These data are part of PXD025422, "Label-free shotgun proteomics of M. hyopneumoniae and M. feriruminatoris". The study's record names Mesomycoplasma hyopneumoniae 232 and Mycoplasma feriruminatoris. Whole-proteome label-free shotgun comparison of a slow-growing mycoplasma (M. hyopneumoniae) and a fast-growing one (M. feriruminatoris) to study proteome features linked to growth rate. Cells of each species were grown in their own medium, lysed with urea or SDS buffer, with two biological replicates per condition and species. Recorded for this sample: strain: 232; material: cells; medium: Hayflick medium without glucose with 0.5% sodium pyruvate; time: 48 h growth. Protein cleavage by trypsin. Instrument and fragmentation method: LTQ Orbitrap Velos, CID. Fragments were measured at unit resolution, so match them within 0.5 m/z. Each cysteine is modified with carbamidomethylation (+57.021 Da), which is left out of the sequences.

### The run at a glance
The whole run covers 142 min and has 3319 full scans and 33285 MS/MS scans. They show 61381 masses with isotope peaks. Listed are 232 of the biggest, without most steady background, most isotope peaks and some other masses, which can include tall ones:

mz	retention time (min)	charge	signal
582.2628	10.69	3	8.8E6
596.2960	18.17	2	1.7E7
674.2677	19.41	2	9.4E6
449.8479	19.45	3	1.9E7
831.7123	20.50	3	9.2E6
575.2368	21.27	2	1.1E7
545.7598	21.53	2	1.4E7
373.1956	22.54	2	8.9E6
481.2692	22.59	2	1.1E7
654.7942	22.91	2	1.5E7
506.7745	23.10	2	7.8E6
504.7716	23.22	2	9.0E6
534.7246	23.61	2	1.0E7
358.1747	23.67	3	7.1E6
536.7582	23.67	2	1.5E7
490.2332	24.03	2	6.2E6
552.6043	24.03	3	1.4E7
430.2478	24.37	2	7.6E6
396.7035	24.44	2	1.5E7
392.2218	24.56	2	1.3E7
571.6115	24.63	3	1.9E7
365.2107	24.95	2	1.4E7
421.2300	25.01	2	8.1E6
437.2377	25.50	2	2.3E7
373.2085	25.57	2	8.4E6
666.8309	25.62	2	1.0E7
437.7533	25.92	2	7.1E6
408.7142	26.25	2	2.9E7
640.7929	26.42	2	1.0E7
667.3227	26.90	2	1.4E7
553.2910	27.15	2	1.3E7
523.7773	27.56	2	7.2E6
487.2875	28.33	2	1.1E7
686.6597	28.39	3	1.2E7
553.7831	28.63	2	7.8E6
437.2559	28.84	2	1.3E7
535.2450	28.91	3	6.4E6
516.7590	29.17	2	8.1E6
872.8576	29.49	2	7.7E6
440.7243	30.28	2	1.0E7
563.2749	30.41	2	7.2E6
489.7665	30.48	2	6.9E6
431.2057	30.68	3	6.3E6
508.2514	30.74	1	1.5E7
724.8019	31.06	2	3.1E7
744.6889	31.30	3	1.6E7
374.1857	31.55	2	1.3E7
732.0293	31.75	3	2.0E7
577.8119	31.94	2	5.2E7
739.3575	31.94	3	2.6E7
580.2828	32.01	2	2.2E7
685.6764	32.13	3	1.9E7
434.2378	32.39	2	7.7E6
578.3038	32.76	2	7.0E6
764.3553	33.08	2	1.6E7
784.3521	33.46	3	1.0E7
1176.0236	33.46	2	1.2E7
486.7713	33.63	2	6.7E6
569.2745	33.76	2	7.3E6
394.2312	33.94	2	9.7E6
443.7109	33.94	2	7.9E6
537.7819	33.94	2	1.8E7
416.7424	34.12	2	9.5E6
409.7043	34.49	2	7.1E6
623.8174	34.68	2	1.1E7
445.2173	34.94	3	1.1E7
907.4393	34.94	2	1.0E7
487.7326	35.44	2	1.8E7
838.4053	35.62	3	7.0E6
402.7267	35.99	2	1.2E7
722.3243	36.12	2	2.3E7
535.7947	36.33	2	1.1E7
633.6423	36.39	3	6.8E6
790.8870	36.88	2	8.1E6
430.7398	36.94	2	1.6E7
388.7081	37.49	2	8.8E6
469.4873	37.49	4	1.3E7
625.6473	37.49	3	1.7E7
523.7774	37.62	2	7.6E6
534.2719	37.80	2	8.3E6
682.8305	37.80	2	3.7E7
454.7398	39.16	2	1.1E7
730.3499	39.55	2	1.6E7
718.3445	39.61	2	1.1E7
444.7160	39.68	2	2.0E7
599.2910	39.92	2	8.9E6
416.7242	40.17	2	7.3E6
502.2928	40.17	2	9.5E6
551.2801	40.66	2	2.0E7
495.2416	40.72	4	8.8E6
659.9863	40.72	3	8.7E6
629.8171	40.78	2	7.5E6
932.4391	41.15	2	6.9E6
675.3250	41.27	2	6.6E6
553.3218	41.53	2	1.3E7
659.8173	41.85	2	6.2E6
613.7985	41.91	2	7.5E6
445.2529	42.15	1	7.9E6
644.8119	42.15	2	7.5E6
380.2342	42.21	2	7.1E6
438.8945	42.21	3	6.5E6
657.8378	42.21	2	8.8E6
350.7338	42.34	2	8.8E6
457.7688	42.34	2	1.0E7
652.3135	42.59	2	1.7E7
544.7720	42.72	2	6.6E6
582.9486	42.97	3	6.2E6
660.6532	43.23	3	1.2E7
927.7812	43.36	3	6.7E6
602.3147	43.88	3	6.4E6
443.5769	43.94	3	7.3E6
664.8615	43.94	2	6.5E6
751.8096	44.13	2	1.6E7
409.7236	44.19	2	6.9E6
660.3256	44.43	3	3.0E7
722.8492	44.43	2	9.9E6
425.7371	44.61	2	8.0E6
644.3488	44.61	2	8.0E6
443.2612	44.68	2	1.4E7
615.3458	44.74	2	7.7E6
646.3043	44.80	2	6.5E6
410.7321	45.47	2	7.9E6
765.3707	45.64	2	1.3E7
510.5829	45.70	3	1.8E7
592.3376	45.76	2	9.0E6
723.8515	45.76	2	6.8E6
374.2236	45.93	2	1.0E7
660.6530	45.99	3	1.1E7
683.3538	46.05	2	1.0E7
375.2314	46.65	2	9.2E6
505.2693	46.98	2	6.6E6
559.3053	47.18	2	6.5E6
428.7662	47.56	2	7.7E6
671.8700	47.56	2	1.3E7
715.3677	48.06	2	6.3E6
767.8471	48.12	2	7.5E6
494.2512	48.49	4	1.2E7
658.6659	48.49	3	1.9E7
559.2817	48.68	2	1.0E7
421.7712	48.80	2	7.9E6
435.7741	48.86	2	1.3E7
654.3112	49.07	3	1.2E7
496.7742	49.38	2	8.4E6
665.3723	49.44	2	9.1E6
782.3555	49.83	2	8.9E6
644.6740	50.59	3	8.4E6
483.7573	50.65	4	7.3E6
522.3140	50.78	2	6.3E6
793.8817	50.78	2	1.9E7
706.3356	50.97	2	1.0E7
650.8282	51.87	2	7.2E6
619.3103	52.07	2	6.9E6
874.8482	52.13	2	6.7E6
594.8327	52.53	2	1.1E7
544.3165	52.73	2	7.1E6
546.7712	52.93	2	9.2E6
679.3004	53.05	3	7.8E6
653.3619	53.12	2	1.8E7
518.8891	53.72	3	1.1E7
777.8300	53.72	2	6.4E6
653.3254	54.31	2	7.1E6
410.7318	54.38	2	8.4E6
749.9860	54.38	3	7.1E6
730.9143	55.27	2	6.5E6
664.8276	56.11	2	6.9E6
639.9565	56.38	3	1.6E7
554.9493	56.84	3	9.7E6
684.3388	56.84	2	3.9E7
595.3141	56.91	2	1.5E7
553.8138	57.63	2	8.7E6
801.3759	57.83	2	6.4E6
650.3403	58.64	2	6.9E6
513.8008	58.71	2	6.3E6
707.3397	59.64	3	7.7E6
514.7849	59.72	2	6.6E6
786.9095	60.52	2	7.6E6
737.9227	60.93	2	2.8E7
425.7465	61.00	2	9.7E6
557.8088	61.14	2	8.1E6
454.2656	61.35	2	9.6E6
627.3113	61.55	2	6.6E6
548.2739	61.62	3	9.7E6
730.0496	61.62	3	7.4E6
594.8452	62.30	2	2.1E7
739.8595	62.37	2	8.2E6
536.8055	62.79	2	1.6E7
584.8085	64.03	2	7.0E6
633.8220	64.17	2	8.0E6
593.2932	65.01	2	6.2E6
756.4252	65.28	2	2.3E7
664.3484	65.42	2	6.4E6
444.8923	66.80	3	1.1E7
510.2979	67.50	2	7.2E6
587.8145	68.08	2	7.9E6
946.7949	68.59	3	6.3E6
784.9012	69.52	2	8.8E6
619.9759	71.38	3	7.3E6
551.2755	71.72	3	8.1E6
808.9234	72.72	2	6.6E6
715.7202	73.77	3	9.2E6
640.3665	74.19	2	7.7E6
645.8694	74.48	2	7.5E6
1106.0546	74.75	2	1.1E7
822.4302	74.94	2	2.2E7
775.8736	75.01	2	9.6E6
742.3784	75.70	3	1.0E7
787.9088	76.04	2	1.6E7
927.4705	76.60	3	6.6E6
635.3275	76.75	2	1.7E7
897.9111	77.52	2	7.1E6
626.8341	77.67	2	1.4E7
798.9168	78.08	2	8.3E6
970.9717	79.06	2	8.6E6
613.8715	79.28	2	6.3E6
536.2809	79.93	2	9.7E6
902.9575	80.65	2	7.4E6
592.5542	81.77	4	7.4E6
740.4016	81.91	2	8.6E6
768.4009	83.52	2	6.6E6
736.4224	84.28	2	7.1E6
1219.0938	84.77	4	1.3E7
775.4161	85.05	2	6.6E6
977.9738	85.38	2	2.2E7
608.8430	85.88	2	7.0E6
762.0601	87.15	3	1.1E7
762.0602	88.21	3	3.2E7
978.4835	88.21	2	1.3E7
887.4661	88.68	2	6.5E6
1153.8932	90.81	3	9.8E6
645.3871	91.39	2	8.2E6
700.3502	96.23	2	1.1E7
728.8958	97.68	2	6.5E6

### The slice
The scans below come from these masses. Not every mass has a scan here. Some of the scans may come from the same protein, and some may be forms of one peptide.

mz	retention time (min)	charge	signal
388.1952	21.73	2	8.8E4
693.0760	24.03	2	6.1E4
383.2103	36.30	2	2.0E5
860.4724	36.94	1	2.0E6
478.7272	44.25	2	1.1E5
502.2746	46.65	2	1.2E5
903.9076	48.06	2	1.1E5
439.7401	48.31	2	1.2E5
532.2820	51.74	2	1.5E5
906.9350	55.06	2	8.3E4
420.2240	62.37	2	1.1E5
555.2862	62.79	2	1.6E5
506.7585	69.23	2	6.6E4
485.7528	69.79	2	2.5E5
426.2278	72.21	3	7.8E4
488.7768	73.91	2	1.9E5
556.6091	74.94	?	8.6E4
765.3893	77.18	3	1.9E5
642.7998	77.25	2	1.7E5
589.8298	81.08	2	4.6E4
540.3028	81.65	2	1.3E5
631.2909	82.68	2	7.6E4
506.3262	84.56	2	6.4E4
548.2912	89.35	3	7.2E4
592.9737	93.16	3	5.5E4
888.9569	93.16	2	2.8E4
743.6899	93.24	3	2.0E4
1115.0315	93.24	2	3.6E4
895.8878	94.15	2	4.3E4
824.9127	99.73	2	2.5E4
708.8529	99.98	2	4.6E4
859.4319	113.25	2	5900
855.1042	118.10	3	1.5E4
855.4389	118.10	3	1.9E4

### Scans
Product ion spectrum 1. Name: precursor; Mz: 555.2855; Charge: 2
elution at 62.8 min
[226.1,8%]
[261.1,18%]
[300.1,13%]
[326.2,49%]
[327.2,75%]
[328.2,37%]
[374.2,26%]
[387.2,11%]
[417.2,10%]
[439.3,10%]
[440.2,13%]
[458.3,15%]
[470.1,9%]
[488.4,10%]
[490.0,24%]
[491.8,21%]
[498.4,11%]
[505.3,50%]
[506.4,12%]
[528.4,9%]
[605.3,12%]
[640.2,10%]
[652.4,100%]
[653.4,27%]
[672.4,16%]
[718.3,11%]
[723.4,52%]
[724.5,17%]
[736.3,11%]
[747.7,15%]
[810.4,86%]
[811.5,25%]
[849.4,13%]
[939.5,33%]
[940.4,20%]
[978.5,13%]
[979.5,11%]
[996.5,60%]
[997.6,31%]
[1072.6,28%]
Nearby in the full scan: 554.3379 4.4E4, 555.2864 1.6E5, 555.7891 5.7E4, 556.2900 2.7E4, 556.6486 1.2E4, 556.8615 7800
Possible sequences:
#1 IGESAFMLNK (99%)
From: Leucine-rich repeat domain-containing protein (mhp254, Q601E8, Mesomycoplasma hyopneumoniae)
Annotated peaks:
261.1: y(2)
300.1: b(3)
327.2: y(5)^2
374.2: y(3)
387.2: b(4)
440.2: b(5)-H2O
458.3: b(5)
470.1: y(8)^2
505.3: y(4)
506.4: y(4) iso1
605.3: b(6)
652.4: y(5)
653.4: y(5) iso1
718.3: b(7)-H2O
723.4: y(6)
724.5: y(6) iso1
736.3: b(7)
810.4: y(7)
811.5: y(7) iso1
849.4: b(8)
939.5: y(8)
940.4: y(8) iso1
996.5: y(9)
997.6: y(9) iso1

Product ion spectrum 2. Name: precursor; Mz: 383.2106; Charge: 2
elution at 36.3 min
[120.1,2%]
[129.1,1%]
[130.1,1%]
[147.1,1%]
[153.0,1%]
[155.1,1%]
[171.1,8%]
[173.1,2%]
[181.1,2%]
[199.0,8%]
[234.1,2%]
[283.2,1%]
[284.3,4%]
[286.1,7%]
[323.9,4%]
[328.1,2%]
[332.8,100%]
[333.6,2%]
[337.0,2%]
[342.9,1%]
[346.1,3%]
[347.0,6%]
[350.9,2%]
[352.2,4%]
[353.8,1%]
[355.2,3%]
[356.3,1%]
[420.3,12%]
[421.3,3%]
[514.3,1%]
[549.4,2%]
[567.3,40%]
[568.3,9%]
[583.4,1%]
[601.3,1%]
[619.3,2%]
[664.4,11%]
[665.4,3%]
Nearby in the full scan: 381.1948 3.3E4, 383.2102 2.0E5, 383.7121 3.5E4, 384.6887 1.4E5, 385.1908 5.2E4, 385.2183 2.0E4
Possible sequences:
#1 TPFSVSK (99%)
From: Histidine--tRNA ligase (hisS, Q601R3, Mesomycoplasma hyopneumoniae)
Annotated peaks:
171.1: a(2)
199.0: b(2)
234.1: y(2)
284.3: y(5)^2
328.1: b(3)-H2O
332.8: y(6)^2
346.1: b(3)
420.3: y(4)
421.3: y(4) iso1
567.3: y(5)
568.3: y(5) iso1
664.4: y(6)
665.4: y(6) iso1

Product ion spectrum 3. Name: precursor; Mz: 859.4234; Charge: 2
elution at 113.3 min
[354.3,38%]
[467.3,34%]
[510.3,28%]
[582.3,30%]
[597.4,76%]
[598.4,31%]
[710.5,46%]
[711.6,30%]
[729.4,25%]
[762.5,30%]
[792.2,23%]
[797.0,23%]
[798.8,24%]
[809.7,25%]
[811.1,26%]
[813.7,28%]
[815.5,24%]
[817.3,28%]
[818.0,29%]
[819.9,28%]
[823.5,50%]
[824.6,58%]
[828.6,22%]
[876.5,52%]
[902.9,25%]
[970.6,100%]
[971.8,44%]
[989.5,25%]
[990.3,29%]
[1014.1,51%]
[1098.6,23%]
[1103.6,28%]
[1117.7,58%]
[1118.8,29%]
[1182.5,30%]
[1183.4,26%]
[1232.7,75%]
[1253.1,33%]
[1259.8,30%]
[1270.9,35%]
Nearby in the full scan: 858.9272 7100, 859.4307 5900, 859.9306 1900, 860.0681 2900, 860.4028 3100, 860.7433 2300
Possible sequences:
#1 EQNLDFFLLSFTDK selected as M+1 (90%)
From: Histidine--tRNA ligase (hisS, Q601R3, Mesomycoplasma hyopneumoniae)
Annotated peaks:
354.3: b(3)-H2O
467.3: b(4)-H2O
510.3: y(4)
582.3: b(5)-H2O
597.4: y(5)
598.4: y(5) iso1
710.5: y(6)
729.4: b(6)-H2O
823.5: y(7)
970.6: y(8)
971.8: y(8) iso1
989.5: b(8)-H2O
1103.6: b(9)-NH3
1117.7: y(9)
1118.8: y(9) iso1
1232.7: y(10)

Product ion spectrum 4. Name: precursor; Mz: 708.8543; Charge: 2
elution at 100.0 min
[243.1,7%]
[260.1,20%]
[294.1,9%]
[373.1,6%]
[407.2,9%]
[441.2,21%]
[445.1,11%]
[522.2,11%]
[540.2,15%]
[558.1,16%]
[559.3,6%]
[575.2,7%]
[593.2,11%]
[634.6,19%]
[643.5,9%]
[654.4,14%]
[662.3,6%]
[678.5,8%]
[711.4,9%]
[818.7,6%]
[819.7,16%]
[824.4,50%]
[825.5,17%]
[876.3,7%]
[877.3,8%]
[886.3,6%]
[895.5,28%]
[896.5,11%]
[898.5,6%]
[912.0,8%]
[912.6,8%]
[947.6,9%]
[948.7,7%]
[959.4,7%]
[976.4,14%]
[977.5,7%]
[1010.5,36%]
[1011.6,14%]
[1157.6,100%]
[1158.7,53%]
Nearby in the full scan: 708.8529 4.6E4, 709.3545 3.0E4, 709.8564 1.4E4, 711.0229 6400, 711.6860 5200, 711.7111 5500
Possible sequences:
#1 MQFDALGNVFFK (99%)
From: Leucine-rich repeat domain-containing protein (mhp254, Q601E8, Mesomycoplasma hyopneumoniae)
Annotated peaks:
243.1: b(2)-NH3
260.1: b(2)
294.1: y(2)
407.2: b(3)
441.2: y(3)
522.2: b(4)
540.2: y(4)
575.2: b(5)-H2O
593.2: b(5)
643.5: y(11)^2
654.4: y(5)
711.4: y(6)
824.4: y(7)
825.5: y(7) iso1
877.3: b(8)
895.5: y(8)
896.5: y(8) iso1
959.4: b(9)-NH3
976.4: b(9)
977.5: b(9) iso1
1010.5: y(9)
1011.6: y(9) iso1
1157.6: y(10)
1158.7: y(10) iso1

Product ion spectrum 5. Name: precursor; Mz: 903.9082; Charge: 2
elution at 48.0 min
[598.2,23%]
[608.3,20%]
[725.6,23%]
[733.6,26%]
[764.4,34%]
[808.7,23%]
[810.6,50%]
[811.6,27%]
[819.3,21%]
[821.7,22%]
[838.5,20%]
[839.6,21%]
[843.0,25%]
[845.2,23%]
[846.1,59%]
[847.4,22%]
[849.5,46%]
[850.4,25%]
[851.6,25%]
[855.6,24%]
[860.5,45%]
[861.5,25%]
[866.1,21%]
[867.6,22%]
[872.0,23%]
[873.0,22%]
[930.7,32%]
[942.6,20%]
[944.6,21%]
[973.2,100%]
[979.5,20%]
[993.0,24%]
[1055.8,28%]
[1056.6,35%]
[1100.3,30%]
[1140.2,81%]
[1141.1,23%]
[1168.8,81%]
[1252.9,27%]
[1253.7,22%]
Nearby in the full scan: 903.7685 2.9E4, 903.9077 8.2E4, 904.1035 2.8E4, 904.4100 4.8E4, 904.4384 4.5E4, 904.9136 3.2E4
Possible sequences: no confident match

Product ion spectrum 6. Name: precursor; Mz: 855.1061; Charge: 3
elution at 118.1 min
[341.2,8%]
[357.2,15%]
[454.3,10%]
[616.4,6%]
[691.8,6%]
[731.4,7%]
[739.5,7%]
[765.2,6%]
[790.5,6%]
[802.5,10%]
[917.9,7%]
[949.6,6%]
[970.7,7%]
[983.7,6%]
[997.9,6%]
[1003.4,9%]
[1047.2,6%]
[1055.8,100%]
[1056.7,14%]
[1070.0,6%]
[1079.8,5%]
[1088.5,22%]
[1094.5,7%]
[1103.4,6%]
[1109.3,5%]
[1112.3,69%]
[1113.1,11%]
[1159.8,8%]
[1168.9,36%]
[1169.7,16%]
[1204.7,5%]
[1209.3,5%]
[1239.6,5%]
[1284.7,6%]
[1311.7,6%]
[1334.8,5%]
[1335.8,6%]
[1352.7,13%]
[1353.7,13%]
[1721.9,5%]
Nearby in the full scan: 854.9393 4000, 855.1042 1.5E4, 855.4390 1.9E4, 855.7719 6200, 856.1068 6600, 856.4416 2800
Possible sequences:
#1 NLIIPSTISEIASDCFADNLLEK (99%)
From: Leucine-rich repeat domain-containing protein (mhp254, Q601E8, Mesomycoplasma hyopneumoniae)
Annotated peaks:
341.2: b(3)
454.3: b(4)
616.4: y(5)
691.8: y(12)^2
731.4: y(6)
739.5: b(7)
802.5: y(7)
949.6: y(8)
1055.8: y(19)^2
1088.5: b(20)^2
1112.3: y(20)^2
1159.8: y(21)-H2O^2
1168.9: y(21)^2
1209.3: b(22)^2
1311.7: y(11)

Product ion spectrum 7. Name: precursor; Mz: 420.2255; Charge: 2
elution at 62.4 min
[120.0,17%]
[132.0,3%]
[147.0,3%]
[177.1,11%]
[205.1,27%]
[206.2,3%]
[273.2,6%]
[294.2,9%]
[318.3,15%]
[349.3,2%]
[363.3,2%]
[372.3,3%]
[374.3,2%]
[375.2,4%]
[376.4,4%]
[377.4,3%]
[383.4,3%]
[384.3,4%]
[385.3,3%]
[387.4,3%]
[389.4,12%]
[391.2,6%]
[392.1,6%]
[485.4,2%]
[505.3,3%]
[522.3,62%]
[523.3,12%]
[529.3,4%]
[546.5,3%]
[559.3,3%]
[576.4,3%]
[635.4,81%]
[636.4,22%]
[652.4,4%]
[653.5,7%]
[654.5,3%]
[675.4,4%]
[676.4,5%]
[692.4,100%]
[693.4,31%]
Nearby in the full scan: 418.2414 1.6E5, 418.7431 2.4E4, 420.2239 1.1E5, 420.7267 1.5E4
Possible sequences:
#1 FGLNNFK (99%)
From: Histidine--tRNA ligase (hisS, Q601R3, Mesomycoplasma hyopneumoniae)
Annotated peaks:
147.0: y(1)
177.1: a(2)
205.1: b(2)
294.2: y(2)
318.3: b(3)
391.2: y(3)-NH3
505.3: y(4)-NH3
522.3: y(4)
523.3: y(4) iso1
529.3: b(5)-NH3
635.4: y(5)
636.4: y(5) iso1
676.4: b(6)-NH3
692.4: y(6)

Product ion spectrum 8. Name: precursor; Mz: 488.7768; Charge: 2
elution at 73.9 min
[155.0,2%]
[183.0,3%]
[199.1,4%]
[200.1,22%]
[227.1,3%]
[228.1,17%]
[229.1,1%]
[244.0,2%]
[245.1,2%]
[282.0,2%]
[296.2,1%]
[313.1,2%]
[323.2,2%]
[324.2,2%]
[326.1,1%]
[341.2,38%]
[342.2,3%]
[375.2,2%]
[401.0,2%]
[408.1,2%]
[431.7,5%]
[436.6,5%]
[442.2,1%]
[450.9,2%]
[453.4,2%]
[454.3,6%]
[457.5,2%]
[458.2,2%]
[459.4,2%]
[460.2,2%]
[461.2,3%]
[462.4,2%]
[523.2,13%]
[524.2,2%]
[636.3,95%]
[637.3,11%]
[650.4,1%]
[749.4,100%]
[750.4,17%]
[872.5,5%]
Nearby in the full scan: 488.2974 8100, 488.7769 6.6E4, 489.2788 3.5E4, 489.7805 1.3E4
Possible sequences:
#1 NLILDNFK (99%)
From: DHH family phosphoesterase (mhp006, Q602E4, Mesomycoplasma hyopneumoniae)
Annotated peaks:
200.1: a(2)
228.1: b(2)
313.1: a(3)
323.2: b(3)-H2O
324.2: b(3)-NH3
341.2: b(3)
375.2: y(6)^2
408.1: y(3)
431.7: y(7)^2
454.3: b(4)
523.2: y(4)
524.2: y(4) iso1
636.3: y(5)
637.3: y(5) iso1
749.4: y(6)
750.4: y(6) iso1

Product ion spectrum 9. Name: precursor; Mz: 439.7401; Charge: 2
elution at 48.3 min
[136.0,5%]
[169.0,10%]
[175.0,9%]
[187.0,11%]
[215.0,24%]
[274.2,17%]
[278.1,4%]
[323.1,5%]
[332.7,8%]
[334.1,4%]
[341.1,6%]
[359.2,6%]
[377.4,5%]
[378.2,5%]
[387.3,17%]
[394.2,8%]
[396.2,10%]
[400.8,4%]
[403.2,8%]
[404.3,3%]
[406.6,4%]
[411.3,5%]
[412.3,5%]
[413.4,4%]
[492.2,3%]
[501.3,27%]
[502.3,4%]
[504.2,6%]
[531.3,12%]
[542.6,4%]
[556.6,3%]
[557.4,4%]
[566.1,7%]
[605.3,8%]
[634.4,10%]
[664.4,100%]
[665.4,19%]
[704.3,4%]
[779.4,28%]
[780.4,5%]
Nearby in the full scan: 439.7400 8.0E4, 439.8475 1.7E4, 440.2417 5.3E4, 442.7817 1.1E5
Possible sequences:
#1 VDYNLVR (99%)
From: Histidine--tRNA ligase (hisS, Q601R3, Mesomycoplasma hyopneumoniae)
Annotated peaks:
136.0: imm(Y)
175.0: y(1)
187.0: a(2)
215.0: b(2)
274.2: y(2)
332.7: y(5)^2
378.2: b(3)
387.3: y(3)
492.2: b(4)
501.3: y(4)
502.3: y(4) iso1
605.3: b(5)
664.4: y(5)
665.4: y(5) iso1
704.3: b(6)
779.4: y(6)
780.4: y(6) iso1

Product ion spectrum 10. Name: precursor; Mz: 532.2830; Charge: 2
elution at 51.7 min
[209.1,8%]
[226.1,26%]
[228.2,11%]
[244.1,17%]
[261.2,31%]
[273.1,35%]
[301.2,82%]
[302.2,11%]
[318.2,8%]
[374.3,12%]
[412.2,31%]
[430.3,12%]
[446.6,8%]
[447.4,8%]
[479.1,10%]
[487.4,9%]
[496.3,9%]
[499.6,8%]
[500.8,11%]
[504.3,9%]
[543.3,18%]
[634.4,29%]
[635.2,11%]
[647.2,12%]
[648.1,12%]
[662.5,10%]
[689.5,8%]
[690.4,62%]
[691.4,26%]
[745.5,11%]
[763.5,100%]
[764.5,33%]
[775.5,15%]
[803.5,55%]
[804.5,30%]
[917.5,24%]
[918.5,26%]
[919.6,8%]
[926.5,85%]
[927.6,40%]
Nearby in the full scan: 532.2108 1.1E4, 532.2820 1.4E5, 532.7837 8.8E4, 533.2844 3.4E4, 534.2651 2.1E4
Possible sequences:
#1 HYEIFINK (99%)
From: Leucine-rich repeat domain-containing protein (mhp254, Q601E8, Mesomycoplasma hyopneumoniae)
Annotated peaks:
244.1: y(2)-NH3
261.2: y(2)
273.1: a(2)
301.2: b(2)
374.3: y(3)
412.2: b(3)-H2O
430.3: b(3)
543.3: b(4)
634.4: y(5)
635.2: y(5) iso1
690.4: b(5)
691.4: b(5) iso1
745.5: y(6)-H2O
763.5: y(6)
764.5: y(6) iso1
775.5: a(6)
803.5: b(6)
804.5: b(6) iso1
917.5: b(7)
926.5: y(7)
927.6: y(7) iso1

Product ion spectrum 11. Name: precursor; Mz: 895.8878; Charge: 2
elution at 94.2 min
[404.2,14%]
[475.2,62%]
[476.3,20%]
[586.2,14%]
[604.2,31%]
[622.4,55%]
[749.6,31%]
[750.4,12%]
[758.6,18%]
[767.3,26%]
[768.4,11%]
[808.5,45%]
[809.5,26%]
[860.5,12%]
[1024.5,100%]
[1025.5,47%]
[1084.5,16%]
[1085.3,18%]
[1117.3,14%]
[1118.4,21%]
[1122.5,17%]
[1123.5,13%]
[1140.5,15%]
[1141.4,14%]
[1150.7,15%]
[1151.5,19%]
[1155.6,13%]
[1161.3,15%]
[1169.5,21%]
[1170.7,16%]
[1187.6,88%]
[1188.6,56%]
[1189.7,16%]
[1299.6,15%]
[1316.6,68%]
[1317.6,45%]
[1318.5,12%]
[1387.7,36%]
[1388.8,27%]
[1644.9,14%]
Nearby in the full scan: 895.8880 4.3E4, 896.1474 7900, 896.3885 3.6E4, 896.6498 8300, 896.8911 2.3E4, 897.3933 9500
Possible sequences:
#1 DCQAEYESWFSQLK (99%)
From: DHH family phosphoesterase (mhp006, Q602E4, Mesomycoplasma hyopneumoniae)
Annotated peaks:
404.2: b(3)
475.2: b(4) or y(4)
586.2: b(5)-H2O
604.2: b(5)
622.4: y(5)
749.6: y(12)-H2O^2
758.6: y(12)^2
767.3: b(6)
768.4: b(6) iso1
808.5: y(6)
809.5: y(6) iso1
1024.5: y(8)
1025.5: y(8) iso1
1151.5: b(9)-H2O
1169.5: b(9)
1170.7: b(9) iso1
1187.6: y(9)
1188.6: y(9) iso1
1299.6: b(10)-NH3
1316.6: y(10)
1317.6: y(10) iso1
1387.7: y(11)
1388.8: y(11) iso1

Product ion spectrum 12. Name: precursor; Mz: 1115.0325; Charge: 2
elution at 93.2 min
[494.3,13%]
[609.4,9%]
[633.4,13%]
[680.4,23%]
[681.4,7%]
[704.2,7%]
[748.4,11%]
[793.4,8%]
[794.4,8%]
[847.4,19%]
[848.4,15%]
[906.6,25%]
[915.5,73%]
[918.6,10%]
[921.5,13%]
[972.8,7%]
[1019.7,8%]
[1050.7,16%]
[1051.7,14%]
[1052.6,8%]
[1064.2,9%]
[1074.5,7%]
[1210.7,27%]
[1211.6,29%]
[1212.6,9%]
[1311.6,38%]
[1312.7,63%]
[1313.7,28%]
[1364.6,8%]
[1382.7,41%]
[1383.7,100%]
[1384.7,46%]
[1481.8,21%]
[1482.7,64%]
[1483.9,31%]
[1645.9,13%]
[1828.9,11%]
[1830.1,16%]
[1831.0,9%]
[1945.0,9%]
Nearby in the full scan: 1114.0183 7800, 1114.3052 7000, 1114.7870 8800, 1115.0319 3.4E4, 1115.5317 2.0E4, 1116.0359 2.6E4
Possible sequences:
#1 WVDPSYVATCEQIADLAYK (99%)
From: DHH family phosphoesterase (mhp006, Q602E4, Mesomycoplasma hyopneumoniae)
Annotated peaks:
494.3: y(4)
609.4: y(5)
680.4: y(6)
681.4: y(6) iso1
748.4: b(6)
793.4: y(7)
847.4: b(7)
918.6: b(8)
921.5: y(8)
972.8: y(17)^2
1019.7: b(9)
1050.7: y(9)
1210.7: y(10)
1311.6: y(11)
1364.6: y(12)-H2O
1382.7: y(12)
1481.8: y(13)
1828.9: y(16)

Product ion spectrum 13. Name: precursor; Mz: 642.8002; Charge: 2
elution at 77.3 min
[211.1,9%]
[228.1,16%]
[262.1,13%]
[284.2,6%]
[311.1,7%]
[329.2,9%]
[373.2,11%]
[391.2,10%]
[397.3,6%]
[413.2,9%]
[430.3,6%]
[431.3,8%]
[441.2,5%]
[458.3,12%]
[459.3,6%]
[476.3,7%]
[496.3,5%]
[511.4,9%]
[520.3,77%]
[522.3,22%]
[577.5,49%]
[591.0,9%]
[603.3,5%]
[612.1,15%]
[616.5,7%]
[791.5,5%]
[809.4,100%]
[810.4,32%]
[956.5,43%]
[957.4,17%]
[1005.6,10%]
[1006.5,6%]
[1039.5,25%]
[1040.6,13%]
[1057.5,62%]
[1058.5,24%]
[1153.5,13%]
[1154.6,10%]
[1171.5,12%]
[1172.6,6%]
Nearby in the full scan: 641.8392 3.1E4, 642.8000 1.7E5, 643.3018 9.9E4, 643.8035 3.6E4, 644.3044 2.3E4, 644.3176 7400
Possible sequences:
#1 INTFWTMEDK (99%)
From: Histidine--tRNA ligase (hisS, Q601R3, Mesomycoplasma hyopneumoniae)
Annotated peaks:
211.1: b(2)-NH3
228.1: b(2)
262.1: y(2)
311.1: b(3)-H2O
329.2: b(3)
373.2: y(3)-H2O
391.2: y(3)
458.3: b(4)-H2O
476.3: b(4)
520.3: y(8)-H2O^2
522.3: y(4)
577.5: y(9)-H2O^2
791.5: y(6)-H2O
809.4: y(6)
810.4: y(6) iso1
956.5: y(7)
957.4: y(7) iso1
1005.6: b(8)-H2O
1039.5: y(8)-H2O
1040.6: y(8)-H2O iso1
1057.5: y(8)
1058.5: y(8) iso1
1153.5: y(9)-H2O
1154.6: y(9)-H2O iso1
1171.5: y(9)
1172.6: y(9) iso1

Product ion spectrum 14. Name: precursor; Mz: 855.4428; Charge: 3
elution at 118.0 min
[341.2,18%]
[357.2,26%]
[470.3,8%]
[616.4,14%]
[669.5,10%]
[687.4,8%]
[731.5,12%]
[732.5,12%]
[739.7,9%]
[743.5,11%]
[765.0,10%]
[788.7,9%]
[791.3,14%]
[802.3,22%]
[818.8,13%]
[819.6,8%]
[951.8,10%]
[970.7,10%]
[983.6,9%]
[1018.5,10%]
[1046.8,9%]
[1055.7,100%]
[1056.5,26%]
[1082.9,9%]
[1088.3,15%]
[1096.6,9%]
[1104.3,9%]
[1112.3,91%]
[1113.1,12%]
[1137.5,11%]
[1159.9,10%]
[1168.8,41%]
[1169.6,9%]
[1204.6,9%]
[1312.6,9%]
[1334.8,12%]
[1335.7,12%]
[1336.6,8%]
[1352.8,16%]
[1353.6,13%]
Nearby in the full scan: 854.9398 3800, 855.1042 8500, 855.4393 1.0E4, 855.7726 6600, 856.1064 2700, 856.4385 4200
Possible sequences:
#1 NLIIPSTISEIASDCFADNLLEK selected as M+1 (90%)
From: Leucine-rich repeat domain-containing protein (mhp254, Q601E8, Mesomycoplasma hyopneumoniae)
Annotated peaks:
341.2: b(3)
616.4: y(5)
731.5: y(6)
802.3: y(7)
1055.7: y(19)^2
1088.3: b(20)^2
1112.3: y(20)^2
1168.8: y(21)^2

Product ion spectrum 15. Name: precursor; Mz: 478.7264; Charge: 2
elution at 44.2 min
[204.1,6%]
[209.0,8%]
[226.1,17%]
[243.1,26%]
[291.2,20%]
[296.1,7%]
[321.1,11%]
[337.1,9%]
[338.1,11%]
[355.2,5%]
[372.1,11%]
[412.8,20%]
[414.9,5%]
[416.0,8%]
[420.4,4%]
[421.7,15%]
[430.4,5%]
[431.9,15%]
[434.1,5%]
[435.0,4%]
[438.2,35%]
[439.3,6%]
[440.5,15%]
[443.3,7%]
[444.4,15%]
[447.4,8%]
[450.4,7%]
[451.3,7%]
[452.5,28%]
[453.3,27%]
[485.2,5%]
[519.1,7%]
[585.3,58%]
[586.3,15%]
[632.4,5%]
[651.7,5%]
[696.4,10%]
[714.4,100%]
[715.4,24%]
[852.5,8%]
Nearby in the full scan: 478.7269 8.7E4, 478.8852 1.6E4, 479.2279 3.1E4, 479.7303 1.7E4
Possible sequences:
#1 NQEFFSGK (99%)
From: Leucine-rich repeat domain-containing protein (mhp254, Q601E8, Mesomycoplasma hyopneumoniae)
Annotated peaks:
204.1: y(2)
226.1: b(2)-NH3
243.1: b(2)
291.2: y(3)
355.2: b(3)-NH3
372.1: b(3)
412.8: y(7)-H2O^2
420.4: y(4)-H2O
421.7: y(7)^2
438.2: y(4)
439.3: y(4) iso1
519.1: b(4)
585.3: y(5)
586.3: y(5) iso1
696.4: y(6)-H2O
714.4: y(6)
715.4: y(6) iso1

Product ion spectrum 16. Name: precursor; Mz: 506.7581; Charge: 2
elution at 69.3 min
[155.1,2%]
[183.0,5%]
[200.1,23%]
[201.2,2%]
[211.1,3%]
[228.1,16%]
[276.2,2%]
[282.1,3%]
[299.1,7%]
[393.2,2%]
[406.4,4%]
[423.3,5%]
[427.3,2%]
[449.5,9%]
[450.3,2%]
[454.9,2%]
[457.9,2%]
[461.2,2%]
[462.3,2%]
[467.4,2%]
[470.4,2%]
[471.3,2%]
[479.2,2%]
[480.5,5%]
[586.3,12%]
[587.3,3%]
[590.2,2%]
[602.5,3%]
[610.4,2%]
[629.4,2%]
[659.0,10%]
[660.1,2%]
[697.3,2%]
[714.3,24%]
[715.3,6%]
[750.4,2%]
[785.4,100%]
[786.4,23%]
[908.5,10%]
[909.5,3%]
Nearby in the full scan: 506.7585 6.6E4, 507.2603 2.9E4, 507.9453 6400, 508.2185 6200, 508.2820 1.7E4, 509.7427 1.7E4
Possible sequences:
#1 NLAQYFEK (99%)
From: Histidine--tRNA ligase (hisS, Q601R3, Mesomycoplasma hyopneumoniae)
Annotated peaks:
200.1: a(2)
211.1: b(2)-NH3
228.1: b(2)
276.2: y(2)
282.1: b(3)-NH3
299.1: b(3)
423.3: y(3)
427.3: b(4)
449.5: y(7)^2
586.3: y(4)
587.3: y(4) iso1
590.2: b(5)
697.3: y(5)-NH3
714.3: y(5)
715.3: y(5) iso1
785.4: y(6)
786.4: y(6) iso1

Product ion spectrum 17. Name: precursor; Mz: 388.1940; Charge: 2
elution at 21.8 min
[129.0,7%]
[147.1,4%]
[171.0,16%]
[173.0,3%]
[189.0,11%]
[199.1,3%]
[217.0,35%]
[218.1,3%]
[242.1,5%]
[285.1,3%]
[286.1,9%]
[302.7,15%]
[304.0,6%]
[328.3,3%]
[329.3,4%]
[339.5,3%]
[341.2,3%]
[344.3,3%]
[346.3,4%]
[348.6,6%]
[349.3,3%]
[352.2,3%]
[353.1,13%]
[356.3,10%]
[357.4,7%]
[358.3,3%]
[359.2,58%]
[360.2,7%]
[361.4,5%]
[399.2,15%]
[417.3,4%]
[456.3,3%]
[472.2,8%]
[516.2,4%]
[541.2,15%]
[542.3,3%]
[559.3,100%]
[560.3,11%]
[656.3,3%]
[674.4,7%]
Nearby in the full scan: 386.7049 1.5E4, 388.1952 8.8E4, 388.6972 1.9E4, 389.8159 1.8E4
Possible sequences:
#1 TDSIPDK (99%)
From: DHH family phosphoesterase (mhp006, Q602E4, Mesomycoplasma hyopneumoniae)
Annotated peaks:
129.0: y(1)-H2O
147.1: y(1)
189.0: a(2)
199.1: b(2)-H2O
217.0: b(2)
286.1: b(3)-H2O
304.0: b(3)
341.2: y(3)-H2O
359.2: y(3)
360.2: y(3) iso1
399.2: b(4)-H2O
417.3: b(4)
472.2: y(4)
541.2: y(5)-H2O
559.3: y(5)
560.3: y(5) iso1
656.3: y(6)-H2O
674.4: y(6)

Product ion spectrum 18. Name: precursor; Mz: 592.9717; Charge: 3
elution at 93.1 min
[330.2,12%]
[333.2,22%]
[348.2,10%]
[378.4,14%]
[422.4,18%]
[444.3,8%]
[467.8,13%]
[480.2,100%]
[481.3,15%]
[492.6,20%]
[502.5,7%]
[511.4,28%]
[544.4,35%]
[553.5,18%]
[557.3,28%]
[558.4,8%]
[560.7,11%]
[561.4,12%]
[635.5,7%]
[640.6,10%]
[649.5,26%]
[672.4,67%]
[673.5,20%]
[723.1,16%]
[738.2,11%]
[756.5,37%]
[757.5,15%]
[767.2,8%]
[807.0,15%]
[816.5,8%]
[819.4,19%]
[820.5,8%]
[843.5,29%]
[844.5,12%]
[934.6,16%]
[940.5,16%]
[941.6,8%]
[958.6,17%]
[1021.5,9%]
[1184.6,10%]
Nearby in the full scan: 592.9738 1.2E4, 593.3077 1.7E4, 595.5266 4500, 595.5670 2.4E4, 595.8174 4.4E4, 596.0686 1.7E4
Possible sequences:
#1 KLSDIDFDSYIFSVK (99%)
From: DHH family phosphoesterase (mhp006, Q602E4, Mesomycoplasma hyopneumoniae)
Annotated peaks:
333.2: y(3)
422.4: y(7)^2
444.3: b(4)
467.8: b(8)^2
480.2: y(4)
481.3: y(4) iso1
502.5: b(9)-H2O^2
511.4: b(9)^2
544.4: y(9)-H2O^2
553.5: y(9)^2
557.3: b(5)
558.4: b(5) iso1
640.6: b(11)-H2O^2
649.5: b(11)^2
672.4: b(6)
673.5: b(6) iso1
723.1: b(12)^2
756.5: y(6)
757.5: y(6) iso1
807.0: b(14)-H2O^2
819.4: b(7)
820.5: b(7) iso1
843.5: y(7)
844.5: y(7) iso1
934.6: b(8)
940.5: y(8)-H2O
941.6: y(8)-H2O iso1
958.6: y(8)
1021.5: b(9)
1184.6: b(10)

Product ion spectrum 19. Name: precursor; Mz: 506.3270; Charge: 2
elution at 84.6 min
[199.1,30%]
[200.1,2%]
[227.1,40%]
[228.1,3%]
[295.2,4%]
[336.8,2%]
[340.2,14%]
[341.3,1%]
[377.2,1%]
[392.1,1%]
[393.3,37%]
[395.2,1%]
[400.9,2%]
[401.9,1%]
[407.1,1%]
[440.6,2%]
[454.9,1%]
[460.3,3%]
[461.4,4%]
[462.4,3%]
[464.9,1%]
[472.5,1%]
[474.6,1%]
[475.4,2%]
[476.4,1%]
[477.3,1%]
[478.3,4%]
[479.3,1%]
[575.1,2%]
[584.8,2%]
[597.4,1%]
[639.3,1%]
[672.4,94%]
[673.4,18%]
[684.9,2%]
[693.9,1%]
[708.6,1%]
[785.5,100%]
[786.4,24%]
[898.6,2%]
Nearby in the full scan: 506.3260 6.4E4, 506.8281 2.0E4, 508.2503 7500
Possible sequences:
#1 LILPDSLLK (99%)
From: Leucine-rich repeat domain-containing protein (mhp254, Q601E8, Mesomycoplasma hyopneumoniae)
Annotated peaks:
199.1: a(2)
227.1: b(2)
340.2: b(3)
393.3: y(7)^2
460.3: y(4)
672.4: y(6)
673.4: y(6) iso1
785.5: y(7)
786.4: y(7) iso1
898.6: y(8)

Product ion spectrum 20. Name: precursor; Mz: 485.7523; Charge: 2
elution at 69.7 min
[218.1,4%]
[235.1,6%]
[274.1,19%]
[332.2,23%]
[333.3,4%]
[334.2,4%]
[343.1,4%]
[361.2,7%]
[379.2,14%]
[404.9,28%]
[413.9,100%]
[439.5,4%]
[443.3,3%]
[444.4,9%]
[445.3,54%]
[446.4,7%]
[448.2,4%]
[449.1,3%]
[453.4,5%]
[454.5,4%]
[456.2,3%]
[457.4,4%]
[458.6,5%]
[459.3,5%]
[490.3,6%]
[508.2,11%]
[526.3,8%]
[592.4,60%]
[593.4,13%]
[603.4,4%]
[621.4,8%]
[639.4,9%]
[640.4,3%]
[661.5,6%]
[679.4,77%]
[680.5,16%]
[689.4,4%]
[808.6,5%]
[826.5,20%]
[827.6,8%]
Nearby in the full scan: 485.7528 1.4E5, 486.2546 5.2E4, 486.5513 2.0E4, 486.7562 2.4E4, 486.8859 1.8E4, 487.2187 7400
Possible sequences:
#1 GSFSFLNAK (99%)
From: DHH family phosphoesterase (mhp006, Q602E4, Mesomycoplasma hyopneumoniae)
Annotated peaks:
218.1: y(2)
274.1: b(3)-H2O
332.2: y(3)
361.2: b(4)-H2O
379.2: b(4)
404.9: y(7)-H2O^2
413.9: y(7)^2
445.3: y(4)
446.4: y(4) iso1
457.4: y(8)^2
508.2: b(5)-H2O
526.3: b(5)
592.4: y(5)
593.4: y(5) iso1
621.4: b(6)-H2O
639.4: b(6)
640.4: b(6) iso1
679.4: y(6)
680.5: y(6) iso1
808.6: y(7)-H2O
826.5: y(7)
827.6: y(7) iso1

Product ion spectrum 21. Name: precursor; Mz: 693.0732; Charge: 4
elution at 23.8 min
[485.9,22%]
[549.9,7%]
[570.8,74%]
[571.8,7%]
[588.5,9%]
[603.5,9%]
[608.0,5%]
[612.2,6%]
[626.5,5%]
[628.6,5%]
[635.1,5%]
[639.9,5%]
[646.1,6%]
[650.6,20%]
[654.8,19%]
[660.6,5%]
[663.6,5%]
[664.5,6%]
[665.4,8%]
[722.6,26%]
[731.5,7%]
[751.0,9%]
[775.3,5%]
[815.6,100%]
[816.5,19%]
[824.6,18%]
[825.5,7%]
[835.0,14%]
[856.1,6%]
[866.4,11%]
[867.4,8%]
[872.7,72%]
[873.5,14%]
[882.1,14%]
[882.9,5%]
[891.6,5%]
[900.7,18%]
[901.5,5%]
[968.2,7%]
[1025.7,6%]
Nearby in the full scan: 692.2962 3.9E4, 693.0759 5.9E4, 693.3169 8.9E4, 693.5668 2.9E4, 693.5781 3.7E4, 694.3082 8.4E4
Possible sequences: unidentified

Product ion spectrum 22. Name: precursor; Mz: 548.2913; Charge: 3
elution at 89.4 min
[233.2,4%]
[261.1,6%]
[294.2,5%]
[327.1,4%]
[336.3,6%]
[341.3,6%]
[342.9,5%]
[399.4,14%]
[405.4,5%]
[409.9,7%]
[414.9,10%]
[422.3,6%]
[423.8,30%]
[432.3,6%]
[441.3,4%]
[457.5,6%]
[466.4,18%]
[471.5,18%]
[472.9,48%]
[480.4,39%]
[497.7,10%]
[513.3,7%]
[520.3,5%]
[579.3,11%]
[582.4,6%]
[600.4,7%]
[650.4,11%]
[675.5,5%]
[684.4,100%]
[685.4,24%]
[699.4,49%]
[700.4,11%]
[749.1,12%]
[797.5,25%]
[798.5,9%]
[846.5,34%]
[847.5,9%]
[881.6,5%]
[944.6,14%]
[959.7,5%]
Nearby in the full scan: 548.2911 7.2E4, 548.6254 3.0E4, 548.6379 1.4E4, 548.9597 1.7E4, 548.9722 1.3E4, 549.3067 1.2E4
Possible sequences:
#1 NRIESVFLFDQFK (99%)
From: DHH family phosphoesterase (mhp006, Q602E4, Mesomycoplasma hyopneumoniae)
Annotated peaks:
294.2: y(2)
341.3: b(6)-H2O^2
342.9: y(5)^2
399.4: y(6)^2
405.4: y(3)-NH3
414.9: b(7)-H2O^2
422.3: y(3)
423.8: b(7)^2
471.5: b(8)-H2O^2
472.9: y(7)^2
480.4: b(8)^2
513.3: b(4)
520.3: y(4)-NH3
582.4: b(5)-H2O
600.4: b(5)
675.5: b(11)^2
684.4: y(5)
685.4: y(5) iso1
699.4: b(6)
700.4: b(6) iso1
749.1: b(12)^2
797.5: y(6)
798.5: y(6) iso1
846.5: b(7)
847.5: b(7) iso1
944.6: y(7)
959.7: b(8)

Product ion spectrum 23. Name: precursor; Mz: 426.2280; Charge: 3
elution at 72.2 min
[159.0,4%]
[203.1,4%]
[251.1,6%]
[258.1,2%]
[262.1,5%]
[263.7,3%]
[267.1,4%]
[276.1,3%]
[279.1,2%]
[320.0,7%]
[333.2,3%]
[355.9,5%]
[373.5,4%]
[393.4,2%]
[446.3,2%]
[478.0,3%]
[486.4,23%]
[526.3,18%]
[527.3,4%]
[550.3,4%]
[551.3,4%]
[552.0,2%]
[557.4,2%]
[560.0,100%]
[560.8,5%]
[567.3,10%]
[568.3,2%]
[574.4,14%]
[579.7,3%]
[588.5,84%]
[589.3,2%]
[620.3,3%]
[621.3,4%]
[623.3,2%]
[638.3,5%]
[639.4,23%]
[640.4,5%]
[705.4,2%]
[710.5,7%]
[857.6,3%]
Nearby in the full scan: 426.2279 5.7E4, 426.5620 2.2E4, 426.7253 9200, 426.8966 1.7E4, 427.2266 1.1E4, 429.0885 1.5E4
Possible sequences:
#1 TGFNFALIHEK (99%)
From: DHH family phosphoesterase (mhp006, Q602E4, Mesomycoplasma hyopneumoniae)
Annotated peaks:
159.0: b(2)
258.1: y(2)-H2O
263.7: y(4)^2
276.1: y(2)
355.9: y(6)^2
486.4: y(8)^2
526.3: y(4)
527.3: y(4) iso1
560.0: y(9)^2
567.3: b(5)
568.3: b(5) iso1
588.5: y(10)^2
620.3: b(6)-H2O
638.3: b(6)
639.4: y(5)
640.4: y(5) iso1
710.5: y(6)
857.6: y(7)

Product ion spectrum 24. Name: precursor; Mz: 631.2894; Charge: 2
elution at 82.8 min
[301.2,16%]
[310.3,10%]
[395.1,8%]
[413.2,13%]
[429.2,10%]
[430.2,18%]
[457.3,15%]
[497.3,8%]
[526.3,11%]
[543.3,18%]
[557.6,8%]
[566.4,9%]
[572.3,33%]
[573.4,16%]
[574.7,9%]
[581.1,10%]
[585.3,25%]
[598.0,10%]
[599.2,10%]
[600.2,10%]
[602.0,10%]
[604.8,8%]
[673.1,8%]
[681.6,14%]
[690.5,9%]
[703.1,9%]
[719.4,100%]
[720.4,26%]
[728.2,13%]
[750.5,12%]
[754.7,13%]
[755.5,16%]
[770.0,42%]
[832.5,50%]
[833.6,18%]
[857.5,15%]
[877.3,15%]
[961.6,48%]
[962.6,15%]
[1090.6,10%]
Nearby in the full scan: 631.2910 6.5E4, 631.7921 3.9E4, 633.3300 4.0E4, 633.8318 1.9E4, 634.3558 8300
Possible sequences:
#1 NGEEIFDFYK (99%)
From: Leucine-rich repeat domain-containing protein (mhp254, Q601E8, Mesomycoplasma hyopneumoniae)
Annotated peaks:
301.2: b(3)
310.3: y(2)
413.2: b(4)-NH3
430.2: b(4)
457.3: y(3)
526.3: b(5)-NH3
543.3: b(5)
572.3: y(4)
573.4: y(4) iso1
690.5: b(6)
719.4: y(5)
720.4: y(5) iso1
832.5: y(6)
833.6: y(6) iso1
961.6: y(7)
962.6: y(7) iso1
1090.6: y(8)

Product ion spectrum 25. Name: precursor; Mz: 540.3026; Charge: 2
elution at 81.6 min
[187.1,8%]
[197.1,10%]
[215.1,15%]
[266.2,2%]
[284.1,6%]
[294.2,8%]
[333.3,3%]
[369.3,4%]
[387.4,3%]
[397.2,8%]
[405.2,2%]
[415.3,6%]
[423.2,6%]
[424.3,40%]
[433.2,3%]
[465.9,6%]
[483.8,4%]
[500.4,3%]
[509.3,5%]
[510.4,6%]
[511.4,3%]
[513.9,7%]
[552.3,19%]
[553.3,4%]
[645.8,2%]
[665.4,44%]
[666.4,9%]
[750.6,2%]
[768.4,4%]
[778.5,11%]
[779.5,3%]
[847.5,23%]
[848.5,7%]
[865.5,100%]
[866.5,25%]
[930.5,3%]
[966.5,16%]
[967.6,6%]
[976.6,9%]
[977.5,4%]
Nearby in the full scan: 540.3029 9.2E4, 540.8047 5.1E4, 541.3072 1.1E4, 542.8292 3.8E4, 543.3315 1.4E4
Possible sequences:
#1 ITSILEEFK (99%)
From: Histidine--tRNA ligase (hisS, Q601R3, Mesomycoplasma hyopneumoniae)
Annotated peaks:
187.1: a(2)
197.1: b(2)-H2O
215.1: b(2)
284.1: b(3)-H2O
294.2: y(2)
333.3: y(5)^2
387.4: a(4)
397.2: b(4)-H2O
405.2: y(3)-H2O
415.3: b(4)
423.2: y(3)
424.3: y(7)-H2O^2
483.8: y(8)^2
500.4: a(5)
510.4: b(5)-H2O
552.3: y(4)
553.3: y(4) iso1
665.4: y(5)
666.4: y(5) iso1
768.4: b(7)-H2O
778.5: y(6)
779.5: y(6) iso1
847.5: y(7)-H2O
865.5: y(7)
866.5: y(7) iso1
966.5: y(8)
967.6: y(8) iso1

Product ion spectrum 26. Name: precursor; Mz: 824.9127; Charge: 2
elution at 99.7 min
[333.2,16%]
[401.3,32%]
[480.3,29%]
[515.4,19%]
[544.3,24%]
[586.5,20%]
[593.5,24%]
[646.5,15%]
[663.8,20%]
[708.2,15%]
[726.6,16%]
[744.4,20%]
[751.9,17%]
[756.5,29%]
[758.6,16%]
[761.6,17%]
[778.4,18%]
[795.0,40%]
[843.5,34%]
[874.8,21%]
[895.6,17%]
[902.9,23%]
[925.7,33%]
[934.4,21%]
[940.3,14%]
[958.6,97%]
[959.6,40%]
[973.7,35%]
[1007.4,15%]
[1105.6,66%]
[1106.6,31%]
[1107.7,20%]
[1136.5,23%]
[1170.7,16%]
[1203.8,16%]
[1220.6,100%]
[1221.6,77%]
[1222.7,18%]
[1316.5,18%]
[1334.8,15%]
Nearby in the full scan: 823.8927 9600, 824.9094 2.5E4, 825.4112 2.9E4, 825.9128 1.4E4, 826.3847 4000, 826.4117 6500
Against scan 18, the neutral mass is about 128.08 Da lighter. Recurring here: that scan's y(3), y(4), y(6), y(7) and y(8). Moved by the same mass: that scan's b(6) to 544.3 (b(5) here).
Possible sequences:
#1 LSDIDFDSYIFSVK (99%)
From: DHH family phosphoesterase (mhp006, Q602E4, Mesomycoplasma hyopneumoniae)
Annotated peaks:
333.2: y(3)
401.3: a(4)
480.3: y(4)
544.3: b(5)
593.5: y(5)
756.5: y(6)
843.5: y(7)
958.6: y(8)
959.6: y(8) iso1
1105.6: y(9)
1106.6: y(9) iso1
1220.6: y(10)
1221.6: y(10) iso1

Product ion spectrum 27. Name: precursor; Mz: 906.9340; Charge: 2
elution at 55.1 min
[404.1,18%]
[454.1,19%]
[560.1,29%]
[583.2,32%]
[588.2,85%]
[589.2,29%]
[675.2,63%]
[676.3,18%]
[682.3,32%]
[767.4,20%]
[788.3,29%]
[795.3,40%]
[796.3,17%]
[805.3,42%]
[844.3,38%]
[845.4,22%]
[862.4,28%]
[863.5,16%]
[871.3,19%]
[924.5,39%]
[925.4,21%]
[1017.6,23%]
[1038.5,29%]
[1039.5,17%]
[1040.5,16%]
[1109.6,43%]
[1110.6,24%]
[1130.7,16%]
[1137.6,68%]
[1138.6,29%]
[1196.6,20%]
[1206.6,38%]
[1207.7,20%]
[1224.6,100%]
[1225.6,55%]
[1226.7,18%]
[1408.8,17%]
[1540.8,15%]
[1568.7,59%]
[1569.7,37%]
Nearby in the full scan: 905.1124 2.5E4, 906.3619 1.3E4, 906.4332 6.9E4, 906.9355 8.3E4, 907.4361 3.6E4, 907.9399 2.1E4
Possible sequences: no peptide assigned

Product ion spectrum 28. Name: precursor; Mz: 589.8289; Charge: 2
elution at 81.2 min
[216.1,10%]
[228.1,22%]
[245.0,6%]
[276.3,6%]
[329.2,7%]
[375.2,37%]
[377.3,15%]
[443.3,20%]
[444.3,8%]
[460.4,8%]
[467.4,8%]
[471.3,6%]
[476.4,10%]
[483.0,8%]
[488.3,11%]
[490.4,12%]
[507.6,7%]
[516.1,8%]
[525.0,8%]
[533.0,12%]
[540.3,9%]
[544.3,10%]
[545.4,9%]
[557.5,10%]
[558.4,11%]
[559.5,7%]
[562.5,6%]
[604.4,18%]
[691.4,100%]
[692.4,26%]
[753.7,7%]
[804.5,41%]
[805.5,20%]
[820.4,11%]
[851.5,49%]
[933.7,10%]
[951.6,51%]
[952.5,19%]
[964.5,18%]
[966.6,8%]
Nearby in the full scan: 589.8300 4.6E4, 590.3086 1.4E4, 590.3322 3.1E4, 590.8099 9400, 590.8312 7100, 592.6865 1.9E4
Possible sequences:
#1 INFLSNLTTR (99%)
From: Histidine--tRNA ligase (hisS, Q601R3, Mesomycoplasma hyopneumoniae)
Annotated peaks:
228.1: b(2)
276.3: y(2)
375.2: b(3)
377.3: y(3)
460.4: a(4)
467.4: y(8)-H2O^2
471.3: b(4)-NH3
476.4: y(8)^2
488.3: b(4)
490.4: y(4)
558.4: b(5)-NH3
604.4: y(5)
691.4: y(6)
692.4: y(6) iso1
804.5: y(7)
805.5: y(7) iso1
933.7: y(8)-H2O
951.6: y(8)
952.5: y(8) iso1

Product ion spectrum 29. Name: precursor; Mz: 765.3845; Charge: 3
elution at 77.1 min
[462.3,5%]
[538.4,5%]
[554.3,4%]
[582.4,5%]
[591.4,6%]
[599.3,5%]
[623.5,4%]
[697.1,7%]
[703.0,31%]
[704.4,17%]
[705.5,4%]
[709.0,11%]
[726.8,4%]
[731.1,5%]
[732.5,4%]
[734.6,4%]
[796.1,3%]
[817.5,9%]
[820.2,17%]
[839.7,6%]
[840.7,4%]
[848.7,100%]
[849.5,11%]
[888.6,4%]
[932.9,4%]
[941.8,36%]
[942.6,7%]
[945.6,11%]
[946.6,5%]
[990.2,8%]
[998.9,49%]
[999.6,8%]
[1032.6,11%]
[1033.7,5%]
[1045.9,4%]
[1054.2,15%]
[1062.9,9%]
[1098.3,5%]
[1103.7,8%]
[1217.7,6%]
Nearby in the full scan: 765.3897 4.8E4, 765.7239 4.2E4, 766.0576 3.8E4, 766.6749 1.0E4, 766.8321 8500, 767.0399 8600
Possible sequences:
#1 VAQNWGGGGHLNASGAIIESLDK (90%)
From: DHH family phosphoesterase (mhp006, Q602E4, Mesomycoplasma hyopneumoniae)
Annotated peaks:
462.3: y(4)
582.4: b(5)-NH3
591.4: y(5)
599.3: b(5)
703.0: y(21)-H2O^3
709.0: y(21)^3
734.6: y(14)^2
796.1: b(17)^2
817.5: y(7)
820.2: y(17)^2
848.7: y(18)^2
888.6: y(8)
941.8: y(19)^2
945.6: y(9)
946.6: y(9) iso1
998.9: y(20)^2
1032.6: y(10)
1033.7: y(10) iso1
1062.9: y(21)^2
1098.3: y(22)^2
1103.7: y(11)
1217.7: y(12)

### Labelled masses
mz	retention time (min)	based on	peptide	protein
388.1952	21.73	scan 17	TDSIPDK	mhp006
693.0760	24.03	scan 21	not assigned	-
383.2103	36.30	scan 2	TPFSVSK	hisS
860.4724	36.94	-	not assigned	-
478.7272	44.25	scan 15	NQEFFSGK	mhp254
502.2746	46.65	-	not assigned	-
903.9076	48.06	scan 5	not assigned	-
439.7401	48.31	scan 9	VDYNLVR	hisS
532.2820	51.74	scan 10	HYEIFINK	mhp254
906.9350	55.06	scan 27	not assigned	-
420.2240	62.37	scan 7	FGLNNFK	hisS
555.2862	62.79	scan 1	IGESAFMLNK	mhp254
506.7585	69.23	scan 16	NLAQYFEK	hisS
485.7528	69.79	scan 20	GSFSFLNAK	mhp006
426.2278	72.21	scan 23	TGFNFALIHEK	mhp006
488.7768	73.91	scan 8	NLILDNFK	mhp006
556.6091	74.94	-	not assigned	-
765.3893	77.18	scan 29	VAQNWGGGGHLNASGAIIESLDK	mhp006
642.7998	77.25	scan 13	INTFWTMEDK	hisS
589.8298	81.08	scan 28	INFLSNLTTR	hisS
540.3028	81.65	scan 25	ITSILEEFK	hisS
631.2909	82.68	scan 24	NGEEIFDFYK	mhp254
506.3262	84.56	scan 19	LILPDSLLK	mhp254
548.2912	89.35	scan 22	NRIESVFLFDQFK	mhp006
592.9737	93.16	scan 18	KLSDIDFDSYIFSVK	mhp006
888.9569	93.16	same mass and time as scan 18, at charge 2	KLSDIDFDSYIFSVK	mhp006
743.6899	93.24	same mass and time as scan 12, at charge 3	WVDPSYVATCEQIADLAYK	mhp006
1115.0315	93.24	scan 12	WVDPSYVATCEQIADLAYK	mhp006
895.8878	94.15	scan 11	DCQAEYESWFSQLK	mhp006
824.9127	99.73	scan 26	LSDIDFDSYIFSVK	mhp006
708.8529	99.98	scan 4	MQFDALGNVFFK	mhp254
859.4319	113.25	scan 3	EQNLDFFLLSFTDK selected as M+1	hisS
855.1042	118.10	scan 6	NLIIPSTISEIASDCFADNLLEK	mhp254
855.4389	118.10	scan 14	NLIIPSTISEIASDCFADNLLEK selected as M+1	mhp254

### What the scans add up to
- Scans 1, 4, 6, 10, 14, 15, 19 and 24: 7 peptides of Leucine-rich repeat domain-containing protein (mhp254, Q601E8, Mesomycoplasma hyopneumoniae). These scans cover residues 17-24, 51-69, 116-138, 171-180, 232-239 and 246-257 of its 263 residues.
- Scans 2, 3, 7, 9, 13, 16, 25 and 28: 8 peptides of Histidine--tRNA ligase (hisS, Q601R3, Mesomycoplasma hyopneumoniae). These scans cover residues 166-175, 181-188, 226-235, 241-249, 254-260, 298-304, 327-340 and 364-370 of its 428 residues.
- Scans 8, 11, 12, 17, 18, 20, 22, 23, 26 and 29: 10 peptides of DHH family phosphoesterase (mhp006, Q602E4, Mesomycoplasma hyopneumoniae). These scans cover residues 43-50, 62-77, 94-106, 128-146, 189-199, 204-218, 284-306 and 313-326 of its 326 residues.